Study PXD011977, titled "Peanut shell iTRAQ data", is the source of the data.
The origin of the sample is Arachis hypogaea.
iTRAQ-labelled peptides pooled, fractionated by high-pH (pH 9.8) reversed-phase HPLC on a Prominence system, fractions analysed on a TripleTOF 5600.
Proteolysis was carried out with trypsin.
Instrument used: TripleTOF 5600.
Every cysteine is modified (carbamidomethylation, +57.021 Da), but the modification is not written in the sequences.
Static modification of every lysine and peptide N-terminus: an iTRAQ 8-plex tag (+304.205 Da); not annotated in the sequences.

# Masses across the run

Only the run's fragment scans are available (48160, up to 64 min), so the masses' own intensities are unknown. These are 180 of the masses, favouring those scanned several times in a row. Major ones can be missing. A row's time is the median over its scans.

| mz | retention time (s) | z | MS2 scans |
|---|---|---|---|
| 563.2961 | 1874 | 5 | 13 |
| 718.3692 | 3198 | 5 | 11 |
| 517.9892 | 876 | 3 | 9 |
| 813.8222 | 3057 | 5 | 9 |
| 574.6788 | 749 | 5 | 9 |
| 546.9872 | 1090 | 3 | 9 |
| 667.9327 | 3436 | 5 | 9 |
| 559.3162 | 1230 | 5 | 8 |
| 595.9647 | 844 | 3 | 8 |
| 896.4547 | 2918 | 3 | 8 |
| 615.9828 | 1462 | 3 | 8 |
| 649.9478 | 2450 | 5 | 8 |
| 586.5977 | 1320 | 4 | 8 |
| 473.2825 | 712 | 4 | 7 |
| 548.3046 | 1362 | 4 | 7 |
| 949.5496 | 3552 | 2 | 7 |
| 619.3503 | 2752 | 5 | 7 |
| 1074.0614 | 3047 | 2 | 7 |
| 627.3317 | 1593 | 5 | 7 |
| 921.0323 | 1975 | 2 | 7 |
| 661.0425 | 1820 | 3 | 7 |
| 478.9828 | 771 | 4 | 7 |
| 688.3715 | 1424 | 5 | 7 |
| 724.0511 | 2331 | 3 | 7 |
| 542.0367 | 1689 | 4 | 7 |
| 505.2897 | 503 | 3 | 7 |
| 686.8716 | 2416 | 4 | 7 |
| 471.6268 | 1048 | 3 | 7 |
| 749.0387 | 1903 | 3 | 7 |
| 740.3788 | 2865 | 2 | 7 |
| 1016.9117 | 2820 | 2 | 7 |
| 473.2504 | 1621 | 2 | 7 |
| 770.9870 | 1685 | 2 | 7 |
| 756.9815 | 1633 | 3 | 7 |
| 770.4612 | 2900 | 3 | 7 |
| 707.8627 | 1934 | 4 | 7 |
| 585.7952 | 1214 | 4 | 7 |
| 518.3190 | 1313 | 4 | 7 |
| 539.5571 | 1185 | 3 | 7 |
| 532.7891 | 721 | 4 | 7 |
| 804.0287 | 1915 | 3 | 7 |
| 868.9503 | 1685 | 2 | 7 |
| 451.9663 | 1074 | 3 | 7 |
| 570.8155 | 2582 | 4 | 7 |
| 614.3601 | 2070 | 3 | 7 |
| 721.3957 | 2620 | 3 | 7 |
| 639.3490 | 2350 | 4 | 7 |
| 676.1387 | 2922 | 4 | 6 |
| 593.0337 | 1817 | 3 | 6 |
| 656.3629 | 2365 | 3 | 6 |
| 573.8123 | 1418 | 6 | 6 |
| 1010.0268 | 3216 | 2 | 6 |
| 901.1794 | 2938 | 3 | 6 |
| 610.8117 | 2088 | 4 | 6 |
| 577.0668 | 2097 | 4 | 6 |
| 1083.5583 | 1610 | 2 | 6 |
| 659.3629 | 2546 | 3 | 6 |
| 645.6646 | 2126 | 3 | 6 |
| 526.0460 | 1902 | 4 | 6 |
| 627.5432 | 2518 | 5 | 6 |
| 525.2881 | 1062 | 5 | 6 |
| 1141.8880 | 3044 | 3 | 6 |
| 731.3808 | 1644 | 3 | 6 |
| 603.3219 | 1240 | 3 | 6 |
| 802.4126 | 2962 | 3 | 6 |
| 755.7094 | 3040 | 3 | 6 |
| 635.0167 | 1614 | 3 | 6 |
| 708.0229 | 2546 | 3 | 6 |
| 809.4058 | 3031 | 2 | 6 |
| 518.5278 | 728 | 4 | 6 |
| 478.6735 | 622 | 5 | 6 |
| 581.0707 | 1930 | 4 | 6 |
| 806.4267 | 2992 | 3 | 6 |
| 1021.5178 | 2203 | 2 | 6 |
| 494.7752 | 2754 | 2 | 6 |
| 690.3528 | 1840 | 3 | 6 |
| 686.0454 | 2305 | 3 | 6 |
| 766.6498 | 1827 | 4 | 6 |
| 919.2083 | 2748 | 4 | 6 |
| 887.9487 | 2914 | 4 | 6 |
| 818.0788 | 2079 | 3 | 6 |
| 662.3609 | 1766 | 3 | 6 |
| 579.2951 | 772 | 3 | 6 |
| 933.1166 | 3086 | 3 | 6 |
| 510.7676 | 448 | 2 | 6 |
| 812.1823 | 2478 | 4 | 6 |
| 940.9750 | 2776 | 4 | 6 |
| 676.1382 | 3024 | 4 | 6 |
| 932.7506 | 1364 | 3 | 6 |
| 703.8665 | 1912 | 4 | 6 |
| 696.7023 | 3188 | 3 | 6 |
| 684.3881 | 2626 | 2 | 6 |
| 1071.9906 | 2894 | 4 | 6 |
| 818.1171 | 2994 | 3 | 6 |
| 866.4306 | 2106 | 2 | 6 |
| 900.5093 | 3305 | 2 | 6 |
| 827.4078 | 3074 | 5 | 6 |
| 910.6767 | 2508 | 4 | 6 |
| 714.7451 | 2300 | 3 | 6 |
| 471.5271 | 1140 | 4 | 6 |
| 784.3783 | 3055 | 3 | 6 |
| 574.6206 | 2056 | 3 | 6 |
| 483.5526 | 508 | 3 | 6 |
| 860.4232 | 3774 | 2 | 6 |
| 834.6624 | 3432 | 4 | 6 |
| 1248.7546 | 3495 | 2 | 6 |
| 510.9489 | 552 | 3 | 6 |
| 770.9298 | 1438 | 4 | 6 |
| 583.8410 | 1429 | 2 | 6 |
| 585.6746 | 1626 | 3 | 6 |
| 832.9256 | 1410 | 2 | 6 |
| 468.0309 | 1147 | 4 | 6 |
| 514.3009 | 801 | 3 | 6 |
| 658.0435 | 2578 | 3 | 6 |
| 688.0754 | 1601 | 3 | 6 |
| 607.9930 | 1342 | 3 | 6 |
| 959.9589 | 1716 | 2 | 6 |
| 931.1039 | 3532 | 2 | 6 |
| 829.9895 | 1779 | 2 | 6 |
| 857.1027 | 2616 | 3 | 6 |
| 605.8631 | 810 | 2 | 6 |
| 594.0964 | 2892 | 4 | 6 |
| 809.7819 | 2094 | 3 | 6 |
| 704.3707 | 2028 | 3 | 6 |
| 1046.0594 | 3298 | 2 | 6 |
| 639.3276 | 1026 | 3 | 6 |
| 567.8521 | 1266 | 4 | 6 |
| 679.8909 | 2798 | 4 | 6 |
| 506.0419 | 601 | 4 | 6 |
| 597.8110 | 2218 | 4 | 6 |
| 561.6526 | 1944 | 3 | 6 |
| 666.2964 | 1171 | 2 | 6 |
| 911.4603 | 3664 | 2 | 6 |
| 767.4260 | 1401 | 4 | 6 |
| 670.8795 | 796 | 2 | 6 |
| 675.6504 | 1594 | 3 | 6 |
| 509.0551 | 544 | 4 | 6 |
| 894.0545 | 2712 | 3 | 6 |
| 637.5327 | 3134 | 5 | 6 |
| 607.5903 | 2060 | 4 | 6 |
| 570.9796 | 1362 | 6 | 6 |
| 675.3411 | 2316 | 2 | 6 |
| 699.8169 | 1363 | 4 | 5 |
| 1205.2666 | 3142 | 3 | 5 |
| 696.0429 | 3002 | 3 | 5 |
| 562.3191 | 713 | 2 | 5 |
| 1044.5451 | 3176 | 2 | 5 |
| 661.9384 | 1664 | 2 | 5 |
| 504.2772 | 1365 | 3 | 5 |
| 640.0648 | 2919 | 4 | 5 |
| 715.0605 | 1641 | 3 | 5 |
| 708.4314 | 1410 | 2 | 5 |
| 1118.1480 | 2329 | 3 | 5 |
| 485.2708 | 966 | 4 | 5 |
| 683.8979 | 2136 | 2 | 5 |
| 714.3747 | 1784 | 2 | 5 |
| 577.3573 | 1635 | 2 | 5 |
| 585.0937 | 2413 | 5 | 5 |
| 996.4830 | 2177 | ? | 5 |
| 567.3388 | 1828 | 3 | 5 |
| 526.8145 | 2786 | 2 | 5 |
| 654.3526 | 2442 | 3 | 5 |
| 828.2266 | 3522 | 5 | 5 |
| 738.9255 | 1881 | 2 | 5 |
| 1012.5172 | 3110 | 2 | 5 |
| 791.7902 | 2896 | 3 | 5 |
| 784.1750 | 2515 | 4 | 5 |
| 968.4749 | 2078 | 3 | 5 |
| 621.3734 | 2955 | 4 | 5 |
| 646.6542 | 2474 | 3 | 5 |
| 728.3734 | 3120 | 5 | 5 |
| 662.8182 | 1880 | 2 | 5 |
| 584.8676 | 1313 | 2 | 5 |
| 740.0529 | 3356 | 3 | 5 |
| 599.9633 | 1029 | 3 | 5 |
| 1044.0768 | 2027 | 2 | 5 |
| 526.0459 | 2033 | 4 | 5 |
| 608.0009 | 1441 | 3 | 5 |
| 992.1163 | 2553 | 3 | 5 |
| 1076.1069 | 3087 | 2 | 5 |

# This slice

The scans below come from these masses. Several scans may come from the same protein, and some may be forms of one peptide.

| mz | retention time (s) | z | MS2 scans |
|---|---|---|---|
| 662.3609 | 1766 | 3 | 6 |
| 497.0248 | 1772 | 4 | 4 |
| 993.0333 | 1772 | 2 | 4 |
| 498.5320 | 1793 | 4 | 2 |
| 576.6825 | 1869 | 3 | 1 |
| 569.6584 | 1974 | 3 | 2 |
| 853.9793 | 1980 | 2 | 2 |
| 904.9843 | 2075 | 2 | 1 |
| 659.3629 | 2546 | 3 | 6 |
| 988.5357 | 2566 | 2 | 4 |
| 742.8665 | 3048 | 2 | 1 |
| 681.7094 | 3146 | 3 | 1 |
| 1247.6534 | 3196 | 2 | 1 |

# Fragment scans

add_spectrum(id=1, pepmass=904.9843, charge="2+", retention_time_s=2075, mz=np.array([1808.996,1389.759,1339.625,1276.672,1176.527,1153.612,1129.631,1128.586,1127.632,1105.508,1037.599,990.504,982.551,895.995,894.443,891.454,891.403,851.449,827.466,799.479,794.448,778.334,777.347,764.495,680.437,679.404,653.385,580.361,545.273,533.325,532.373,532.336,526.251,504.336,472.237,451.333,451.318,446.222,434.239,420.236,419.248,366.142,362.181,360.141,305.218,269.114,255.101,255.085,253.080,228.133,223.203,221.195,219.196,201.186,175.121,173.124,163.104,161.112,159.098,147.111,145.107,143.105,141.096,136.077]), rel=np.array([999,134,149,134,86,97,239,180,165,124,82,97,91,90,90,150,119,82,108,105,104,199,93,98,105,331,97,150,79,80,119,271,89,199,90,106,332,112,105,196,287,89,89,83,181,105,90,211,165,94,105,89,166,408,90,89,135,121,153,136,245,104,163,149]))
Explained peaks:
451.318  y1+ +K
580.361  y2+ +E
794.448  y4+ +DV
982.551  y6+ +ST
1276.672  y8+ +FF
1389.759  y9+ +L
420.236  b1+ +N(+0.98)
533.325  b2+ +L
827.466  b4+ +FF
895.995  p-H2O++
1808.996  p+
Suggested sequence: N(+0.98)LFFSTDVEK - 55%; alternatively NLFFSTDVEK picked at isotope +1 - 10%; alternatively other - 35%

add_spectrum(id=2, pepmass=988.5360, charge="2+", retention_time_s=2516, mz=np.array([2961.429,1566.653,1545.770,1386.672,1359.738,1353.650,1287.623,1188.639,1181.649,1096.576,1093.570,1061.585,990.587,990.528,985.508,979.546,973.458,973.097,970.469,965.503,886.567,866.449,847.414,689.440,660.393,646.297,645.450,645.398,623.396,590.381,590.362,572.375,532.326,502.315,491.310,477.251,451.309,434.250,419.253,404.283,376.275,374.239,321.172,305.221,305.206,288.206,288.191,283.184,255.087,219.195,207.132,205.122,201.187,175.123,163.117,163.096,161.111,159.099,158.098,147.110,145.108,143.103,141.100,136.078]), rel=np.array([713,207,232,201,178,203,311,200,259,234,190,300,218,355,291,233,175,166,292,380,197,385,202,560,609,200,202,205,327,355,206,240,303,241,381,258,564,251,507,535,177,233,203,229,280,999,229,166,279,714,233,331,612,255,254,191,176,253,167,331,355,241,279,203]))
Explained peaks:
451.309  y1+ +K
623.396  y3+ +AT
1287.623  y8+
404.283  b1+ +V
491.310  b2+ +S
590.381  b3+ +V
689.440  b4+ +V
1061.585  b7+ +WDA
572.375  b3-H2O+
979.546  p-H2O++
136.078  Imm-Y
Suggested sequence: VSVVWDAYEATK - 99%

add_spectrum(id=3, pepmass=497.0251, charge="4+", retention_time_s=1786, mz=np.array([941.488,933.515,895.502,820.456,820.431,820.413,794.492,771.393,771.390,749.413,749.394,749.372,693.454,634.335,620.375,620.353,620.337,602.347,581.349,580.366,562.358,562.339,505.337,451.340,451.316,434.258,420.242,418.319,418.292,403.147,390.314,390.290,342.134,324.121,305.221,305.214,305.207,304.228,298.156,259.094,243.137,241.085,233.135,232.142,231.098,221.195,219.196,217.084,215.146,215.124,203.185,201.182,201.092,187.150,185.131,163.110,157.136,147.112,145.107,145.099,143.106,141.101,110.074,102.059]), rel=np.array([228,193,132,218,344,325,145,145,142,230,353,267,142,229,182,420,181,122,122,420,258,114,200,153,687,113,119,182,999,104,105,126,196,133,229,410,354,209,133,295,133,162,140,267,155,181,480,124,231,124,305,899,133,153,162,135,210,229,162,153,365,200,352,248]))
Explained peaks:
451.316  y1+ +K
580.366  y2+ +E
794.492  y4+ +TL
418.292  b1+ +L
620.353  b3+ +SD
749.394  b4+ +E
820.431  b5+ +A
933.515  b6+ +I
602.347  b3-H2O+
403.147  SDEA internal
Suggested sequence: LSDEAIEETLEK - 99%

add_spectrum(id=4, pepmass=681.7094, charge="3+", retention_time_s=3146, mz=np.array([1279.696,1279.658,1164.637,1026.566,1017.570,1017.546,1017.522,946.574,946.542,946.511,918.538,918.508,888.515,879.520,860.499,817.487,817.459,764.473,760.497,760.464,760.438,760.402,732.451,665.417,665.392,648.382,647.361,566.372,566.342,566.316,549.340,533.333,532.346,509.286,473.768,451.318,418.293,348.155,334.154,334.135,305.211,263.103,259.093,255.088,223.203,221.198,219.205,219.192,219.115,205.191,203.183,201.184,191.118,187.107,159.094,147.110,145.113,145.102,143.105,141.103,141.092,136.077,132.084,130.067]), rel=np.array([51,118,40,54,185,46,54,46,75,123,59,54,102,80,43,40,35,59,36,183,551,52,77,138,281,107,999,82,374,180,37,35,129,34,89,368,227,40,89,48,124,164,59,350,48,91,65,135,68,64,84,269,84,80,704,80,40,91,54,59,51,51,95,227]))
Explained peaks:
451.318  y1+ +K
566.342  y2+ +D
665.417  y3+ +V
764.473  y4+ +V
879.520  y5+ +D
1026.566  y6+ +F
418.293  b1+ +L
532.346  b2+ +N
647.361  b3+ +D
760.438  b4+ +L
946.542  b5+ +W
1017.570  b6+ +A
1164.637  b7+ +F
1279.658  b8+ +D
648.382  y3-NH3+
732.451  a4+
918.538  a5+
191.118  AF-CO internal
219.115  AF internal
263.103  FD internal
159.094  Imm-W
305.211  cleaved tag
Suggested sequence: LNDLWAFDVVDK - 99%

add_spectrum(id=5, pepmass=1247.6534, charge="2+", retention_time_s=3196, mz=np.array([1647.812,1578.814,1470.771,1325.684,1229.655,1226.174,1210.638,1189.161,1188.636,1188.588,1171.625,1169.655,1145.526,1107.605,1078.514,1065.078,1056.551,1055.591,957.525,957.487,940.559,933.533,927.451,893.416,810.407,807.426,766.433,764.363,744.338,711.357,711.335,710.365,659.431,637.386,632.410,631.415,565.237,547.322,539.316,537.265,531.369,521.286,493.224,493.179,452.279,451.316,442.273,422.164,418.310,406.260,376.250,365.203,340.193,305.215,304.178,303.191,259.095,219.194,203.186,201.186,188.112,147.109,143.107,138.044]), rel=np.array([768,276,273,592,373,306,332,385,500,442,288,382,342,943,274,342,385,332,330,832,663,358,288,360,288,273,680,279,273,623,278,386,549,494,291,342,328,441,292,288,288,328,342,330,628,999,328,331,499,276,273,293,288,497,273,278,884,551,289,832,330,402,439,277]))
Explained peaks:
451.316  y1+ +K
637.386  y2+ +W
766.433  y3+ +E
1210.638  y7+
1325.684  y8+ +D
452.279  b1+ +F
539.316  b2+ +S
711.357  b4+ +GD
957.487  b6+ +VF
1056.551  b7+ +V
1169.655  b8+ +L
Suggested sequence: FSGDVFVLDTETLEWK - 99%

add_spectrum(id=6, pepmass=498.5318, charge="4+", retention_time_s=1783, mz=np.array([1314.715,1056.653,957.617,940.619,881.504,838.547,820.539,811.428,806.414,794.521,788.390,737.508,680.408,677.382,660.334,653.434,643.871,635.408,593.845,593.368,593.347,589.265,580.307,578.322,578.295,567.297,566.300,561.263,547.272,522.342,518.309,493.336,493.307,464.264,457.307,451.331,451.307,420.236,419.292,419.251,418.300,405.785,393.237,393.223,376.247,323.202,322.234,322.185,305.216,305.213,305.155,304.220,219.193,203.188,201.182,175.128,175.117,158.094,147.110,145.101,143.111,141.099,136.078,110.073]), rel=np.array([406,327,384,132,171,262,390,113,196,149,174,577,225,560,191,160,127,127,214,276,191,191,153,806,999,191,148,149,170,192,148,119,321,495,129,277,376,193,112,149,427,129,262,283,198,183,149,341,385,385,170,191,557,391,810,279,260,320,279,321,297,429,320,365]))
Explained peaks:
175.117  y1+ +R
322.185  y2+ +F
393.223  y3+ +A
464.264  y4+ +A
578.295  y5+ +N
677.382  y6+ +V
806.414  y7+ +E
737.508  b1+ +K
838.547  b2+ +T
493.307  b3++ +F
1056.653  b4+ +A
593.368  b5++ +E
158.094  y1-NH3+
305.155  y2-NH3+
660.334  y6-NH3+
788.390  y7-H2O+
820.539  b2-H2O+
957.617  a3+
305.213  cleaved tag
Suggested sequence: KTFAEEVNAAFR - 99%

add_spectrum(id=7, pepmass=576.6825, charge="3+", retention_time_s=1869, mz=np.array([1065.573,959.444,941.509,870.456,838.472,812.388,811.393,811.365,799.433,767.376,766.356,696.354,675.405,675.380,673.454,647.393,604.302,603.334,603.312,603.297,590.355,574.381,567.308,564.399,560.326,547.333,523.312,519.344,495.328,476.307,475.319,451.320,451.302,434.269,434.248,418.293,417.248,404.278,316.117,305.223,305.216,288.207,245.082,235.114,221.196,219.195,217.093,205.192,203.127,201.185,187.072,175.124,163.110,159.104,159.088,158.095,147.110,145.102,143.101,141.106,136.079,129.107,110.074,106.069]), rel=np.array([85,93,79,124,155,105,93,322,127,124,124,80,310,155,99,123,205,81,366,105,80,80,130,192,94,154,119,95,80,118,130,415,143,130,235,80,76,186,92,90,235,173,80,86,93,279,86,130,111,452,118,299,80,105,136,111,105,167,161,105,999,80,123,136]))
Explained peaks:
451.320  y1+ +K
564.399  y2+ +L
434.248  b1+ +E
547.333  b2+ +L
675.405  b3+ +Q
838.472  b4+ +Y
1065.573  b6+ +IN
519.344  a2+
647.393  a3+
Suggested sequence: ELQYINVLK - 99%

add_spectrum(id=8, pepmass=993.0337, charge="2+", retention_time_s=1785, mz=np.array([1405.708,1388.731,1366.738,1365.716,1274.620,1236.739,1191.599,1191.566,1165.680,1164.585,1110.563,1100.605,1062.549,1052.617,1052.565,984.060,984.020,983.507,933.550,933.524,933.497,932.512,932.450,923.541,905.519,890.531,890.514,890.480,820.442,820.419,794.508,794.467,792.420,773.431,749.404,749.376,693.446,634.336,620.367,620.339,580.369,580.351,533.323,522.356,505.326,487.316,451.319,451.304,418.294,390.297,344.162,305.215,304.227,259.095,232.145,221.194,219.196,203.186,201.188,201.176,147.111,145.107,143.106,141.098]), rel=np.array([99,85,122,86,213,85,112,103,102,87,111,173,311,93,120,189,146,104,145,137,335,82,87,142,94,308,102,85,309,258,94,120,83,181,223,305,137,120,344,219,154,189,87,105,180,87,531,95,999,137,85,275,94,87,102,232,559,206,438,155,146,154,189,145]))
The same neutral mass as scan 3, in a different charge state and at about the same time. The peaks in common include that scan's b1+, b3+, b4+, b5+, b6+, y1+, y2+ and y4+.
Explained peaks:
451.319  y1+ +K
580.369  y2+ +E
693.446  y3+ +L
794.508  y4+ +T
923.541  y5+ +E
1052.565  y6+ +E
1165.680  y7+ +I
1365.716  y9+ +EA
418.294  b1+ +L
505.326  b2+ +S
620.367  b3+ +D
749.404  b4+ +E
820.442  b5+ +A
933.524  b6+ +I
1062.549  b7+ +E
1191.599  b8+ +E
905.519  y5-H2O+
487.316  b2-H2O+
1274.620  b9-H2O+
390.297  a1+
984.060  p-H2O++
259.095  EE internal
305.215  cleaved tag
Suggested sequence: LSDEAIEETLEK - 99%

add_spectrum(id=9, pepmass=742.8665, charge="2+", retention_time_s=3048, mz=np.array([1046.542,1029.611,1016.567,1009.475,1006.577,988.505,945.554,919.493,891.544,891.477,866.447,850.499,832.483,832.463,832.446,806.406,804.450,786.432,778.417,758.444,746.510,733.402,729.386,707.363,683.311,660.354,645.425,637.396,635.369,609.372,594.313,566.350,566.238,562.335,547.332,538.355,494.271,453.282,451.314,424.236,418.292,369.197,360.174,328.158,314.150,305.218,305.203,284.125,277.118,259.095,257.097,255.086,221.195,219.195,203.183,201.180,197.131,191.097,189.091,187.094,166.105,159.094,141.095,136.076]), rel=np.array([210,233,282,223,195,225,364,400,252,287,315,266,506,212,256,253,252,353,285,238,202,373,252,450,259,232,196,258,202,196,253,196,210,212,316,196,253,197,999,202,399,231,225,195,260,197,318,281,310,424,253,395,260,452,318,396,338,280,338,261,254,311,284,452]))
Explained peaks: -
Suggested sequence: unidentified

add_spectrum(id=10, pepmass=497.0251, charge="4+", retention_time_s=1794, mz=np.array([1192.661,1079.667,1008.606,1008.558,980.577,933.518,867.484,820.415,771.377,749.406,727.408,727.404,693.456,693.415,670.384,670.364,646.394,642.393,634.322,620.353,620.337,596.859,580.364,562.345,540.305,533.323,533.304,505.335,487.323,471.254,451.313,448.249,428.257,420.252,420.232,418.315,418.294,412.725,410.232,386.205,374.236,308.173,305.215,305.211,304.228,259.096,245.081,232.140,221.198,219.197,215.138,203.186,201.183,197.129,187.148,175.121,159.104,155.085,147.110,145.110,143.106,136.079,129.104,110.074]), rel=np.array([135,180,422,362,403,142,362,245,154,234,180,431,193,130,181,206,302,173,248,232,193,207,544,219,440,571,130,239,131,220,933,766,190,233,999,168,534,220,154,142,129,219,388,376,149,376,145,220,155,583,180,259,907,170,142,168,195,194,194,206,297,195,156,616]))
The same precursor as scan 3 and at about the same time. Shared peaks include scan 3's b1+, b3+, b4+, b6+, y1+ and y2+.
Explained peaks:
451.313  y1+ +K
580.364  y2+ +E
693.456  y3+ +L
418.294  b1+ +L
505.335  b2+ +S
620.353  b3+ +D
749.406  b4+ +E
933.518  b6+ +AI
562.345  y2-H2O+
487.323  b2-H2O+
305.215  cleaved tag
Suggested sequence: LSDEAIEETLEK - 99%

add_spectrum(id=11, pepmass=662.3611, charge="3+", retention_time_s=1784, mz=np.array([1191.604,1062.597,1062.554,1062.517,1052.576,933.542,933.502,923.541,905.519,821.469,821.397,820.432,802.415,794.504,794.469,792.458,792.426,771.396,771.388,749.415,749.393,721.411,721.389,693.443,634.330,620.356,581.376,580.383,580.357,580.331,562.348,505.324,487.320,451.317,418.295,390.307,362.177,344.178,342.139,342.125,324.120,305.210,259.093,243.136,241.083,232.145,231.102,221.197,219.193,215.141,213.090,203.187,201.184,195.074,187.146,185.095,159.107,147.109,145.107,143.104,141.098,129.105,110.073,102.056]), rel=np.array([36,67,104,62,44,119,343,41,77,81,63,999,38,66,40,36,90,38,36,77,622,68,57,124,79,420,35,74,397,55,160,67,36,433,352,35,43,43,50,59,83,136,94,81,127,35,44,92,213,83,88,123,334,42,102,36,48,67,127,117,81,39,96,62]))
Same neutral mass as scan 8, in a different charge state and at about the same time. Shared peaks include that scan's b7+, b8+, y1+, y2+, y3+, y4+, y5+ and y6+.
Explained peaks:
451.317  y1+ +K
580.357  y2+ +E
693.443  y3+ +L
794.504  y4+ +T
923.541  y5+ +E
1052.576  y6+ +E
418.295  b1+ +L
505.324  b2+ +S
620.356  b3+ +D
749.393  b4+ +E
820.432  b5+ +A
933.502  b6+ +I
1062.554  b7+ +E
1191.604  b8+ +E
562.348  y2-H2O+
905.519  y5-H2O+
487.320  b2-H2O+
802.415  b5-H2O+
390.307  a1+
241.083  EE-H2O internal
259.093  EE internal
344.178  ETL internal
102.056  Imm-E
305.210  cleaved tag
Suggested sequence: LSDEAIEETLEK - 99%

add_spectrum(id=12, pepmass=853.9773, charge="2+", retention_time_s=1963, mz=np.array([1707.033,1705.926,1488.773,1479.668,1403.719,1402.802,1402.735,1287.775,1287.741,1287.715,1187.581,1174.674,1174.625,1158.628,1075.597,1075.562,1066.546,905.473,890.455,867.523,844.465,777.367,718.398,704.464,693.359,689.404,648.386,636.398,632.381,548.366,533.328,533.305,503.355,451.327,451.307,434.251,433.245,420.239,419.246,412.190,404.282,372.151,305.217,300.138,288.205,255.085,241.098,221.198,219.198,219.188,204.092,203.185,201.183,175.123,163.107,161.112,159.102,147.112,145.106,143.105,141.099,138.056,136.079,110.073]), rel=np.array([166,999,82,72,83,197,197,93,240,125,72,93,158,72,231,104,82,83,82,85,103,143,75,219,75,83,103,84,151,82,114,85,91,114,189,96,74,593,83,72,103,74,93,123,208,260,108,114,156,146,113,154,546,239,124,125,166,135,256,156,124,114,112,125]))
Explained peaks:
648.386  y5+
905.473  y7+ +QE
1075.597  y9+ +GL
1174.674  y10+ +V
1287.741  y11+ +I
420.239  b1+ +D
533.328  b2+ +I
632.381  b3+ +V
689.404  b4+ +G
Suggested sequence: DIVGLQEQVFVR - 99%

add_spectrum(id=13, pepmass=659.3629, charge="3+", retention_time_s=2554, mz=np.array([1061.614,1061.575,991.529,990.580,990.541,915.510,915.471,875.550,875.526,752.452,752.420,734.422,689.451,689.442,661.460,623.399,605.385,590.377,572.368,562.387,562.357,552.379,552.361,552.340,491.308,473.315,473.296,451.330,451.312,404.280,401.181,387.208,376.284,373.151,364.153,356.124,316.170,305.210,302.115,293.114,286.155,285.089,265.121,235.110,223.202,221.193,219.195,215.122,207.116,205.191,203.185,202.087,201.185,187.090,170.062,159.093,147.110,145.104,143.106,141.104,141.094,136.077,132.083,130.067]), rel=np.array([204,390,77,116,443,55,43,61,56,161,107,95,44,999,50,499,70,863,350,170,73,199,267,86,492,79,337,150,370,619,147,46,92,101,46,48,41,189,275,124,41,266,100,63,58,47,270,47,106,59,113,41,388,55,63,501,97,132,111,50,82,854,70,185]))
The same neutral mass as scan 2, in a different charge state. Recurring here: scan 2's b1+, b2+, b3+, b4+, b7+, y1+ and y3+.
Explained peaks:
451.312  y1+ +K
552.361  y2+ +T
623.399  y3+ +A
752.452  y4+ +E
915.510  y5+ +Y
404.280  b1+ +V
491.308  b2+ +S
590.377  b3+ +V
689.451  b4+ +V
875.526  b5+ +W
990.541  b6+ +D
1061.575  b7+ +A
605.385  y3-H2O+
734.422  y4-H2O+
473.296  b2-H2O+
572.368  b3-H2O+
376.284  a1+
562.387  a3+
286.155  VW internal
373.151  WDA internal
401.181  VWD internal
136.077  Imm-Y
159.093  Imm-W
305.210  cleaved tag
Suggested sequence: VSVVWDAYEATK - 99%

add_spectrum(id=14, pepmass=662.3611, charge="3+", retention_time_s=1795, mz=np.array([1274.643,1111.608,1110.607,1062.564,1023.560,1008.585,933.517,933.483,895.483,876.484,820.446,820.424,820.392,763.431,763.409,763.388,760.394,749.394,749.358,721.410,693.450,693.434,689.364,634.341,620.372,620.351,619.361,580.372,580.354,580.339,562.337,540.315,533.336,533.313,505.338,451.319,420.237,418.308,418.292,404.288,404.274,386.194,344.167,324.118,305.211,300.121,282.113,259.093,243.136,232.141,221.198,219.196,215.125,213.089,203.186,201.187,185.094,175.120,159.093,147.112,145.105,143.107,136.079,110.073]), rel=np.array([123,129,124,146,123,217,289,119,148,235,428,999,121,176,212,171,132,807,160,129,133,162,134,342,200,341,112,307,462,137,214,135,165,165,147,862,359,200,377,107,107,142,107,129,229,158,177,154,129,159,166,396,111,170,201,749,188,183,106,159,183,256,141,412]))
The same precursor as scan 11 and at about the same time. Shared peaks include scan 11's b3+, b4+, b5+, b6+, b7+, y1+, y2+ and y3+.
Explained peaks:
451.319  y1+ +K
580.354  y2+ +E
693.450  y3+ +L
418.292  b1+ +L
505.338  b2+ +S
620.351  b3+ +D
749.394  b4+ +E
820.446  b5+ +A
933.517  b6+ +I
1062.564  b7+ +E
1274.643  b9-H2O+
305.211  cleaved tag
Suggested sequence: LSDEAIEETLEK - 99%

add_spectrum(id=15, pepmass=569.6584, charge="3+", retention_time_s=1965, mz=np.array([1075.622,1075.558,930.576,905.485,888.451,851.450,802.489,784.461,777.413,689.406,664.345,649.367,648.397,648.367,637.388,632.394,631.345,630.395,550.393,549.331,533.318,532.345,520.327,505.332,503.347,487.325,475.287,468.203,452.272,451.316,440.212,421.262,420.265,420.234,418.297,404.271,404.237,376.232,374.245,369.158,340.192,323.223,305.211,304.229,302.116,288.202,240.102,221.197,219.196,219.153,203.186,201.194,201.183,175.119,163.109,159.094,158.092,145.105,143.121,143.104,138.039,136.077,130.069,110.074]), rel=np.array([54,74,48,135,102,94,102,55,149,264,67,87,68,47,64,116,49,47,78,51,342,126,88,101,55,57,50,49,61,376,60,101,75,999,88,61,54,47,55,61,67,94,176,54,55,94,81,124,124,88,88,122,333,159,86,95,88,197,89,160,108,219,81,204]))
Same neutral mass as scan 12, at another charge and at about the same time. The peaks in common include scan 12's b1+, b2+, b3+, b4+ and y7+.
Explained peaks:
175.119  y1+ +R
421.262  y3+ +FV
520.327  y4+ +V
648.367  y5+ +Q
777.413  y6+ +E
905.485  y7+ +Q
420.234  b1+ +D
533.318  b2+ +I
632.394  b3+ +V
689.406  b4+ +G
802.489  b5+ +L
158.092  y1-NH3+
404.237  y3-NH3+
631.345  y5-NH3+
888.451  y7-NH3+
505.332  a2+
305.211  cleaved tag
Suggested sequence: DIVGLQEQVFVR - 99%

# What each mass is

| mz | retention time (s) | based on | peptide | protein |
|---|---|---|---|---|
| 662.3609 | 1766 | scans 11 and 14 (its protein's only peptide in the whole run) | LSDEAIEETLEK | Cullin-1 (A0A445D0L5) (rests on one peptide) |
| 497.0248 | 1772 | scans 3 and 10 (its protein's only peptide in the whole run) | LSDEAIEETLEK | Cullin-1 (A0A445D0L5) (rests on one peptide) |
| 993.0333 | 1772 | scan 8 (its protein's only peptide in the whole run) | LSDEAIEETLEK | Cullin-1 (A0A445D0L5) (rests on one peptide) |
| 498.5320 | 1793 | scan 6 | KTFAEEVNAAFR | Glyceraldehyde-3-phosphate dehydrogenase (F8UX79) |
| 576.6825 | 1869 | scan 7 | ELQYINVLK | Protein CROWDED NUCLEI (A0A445ARD3) |
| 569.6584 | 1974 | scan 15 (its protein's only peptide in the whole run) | DIVGLQEQVFVR | Cullin-1 (A0A445AWW2) (rests on one peptide) |
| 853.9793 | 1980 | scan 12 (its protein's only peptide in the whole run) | DIVGLQEQVFVR | Cullin-1 (A0A445AWW2) (rests on one peptide) |
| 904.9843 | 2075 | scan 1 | N(+0.98)LFFSTDVEK (uncertain) | UDP-glucose 6-dehydrogenase (A0A445DBF2), if the peptide is right |
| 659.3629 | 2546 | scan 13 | VSVVWDAYEATK | UDP-glucose 6-dehydrogenase (A0A445DBF2) |
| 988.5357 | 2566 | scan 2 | VSVVWDAYEATK | UDP-glucose 6-dehydrogenase (A0A445DBF2) |
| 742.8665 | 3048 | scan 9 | no label | - |
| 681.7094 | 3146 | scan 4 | LNDLWAFDVVDK | Nitrile-specifier protein (A0A444ZBG5) |
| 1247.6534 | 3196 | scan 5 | FSGDVFVLDTETLEWK | Nitrile-specifier protein (A0A444ZBG5) |

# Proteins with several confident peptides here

- Scans 4 and 5: 2 peptides of Nitrile-specifier protein (Ahy_B04g068970, A0A444ZBG5). These scans cover residues 148-159 and 255-270 of its 325 residues.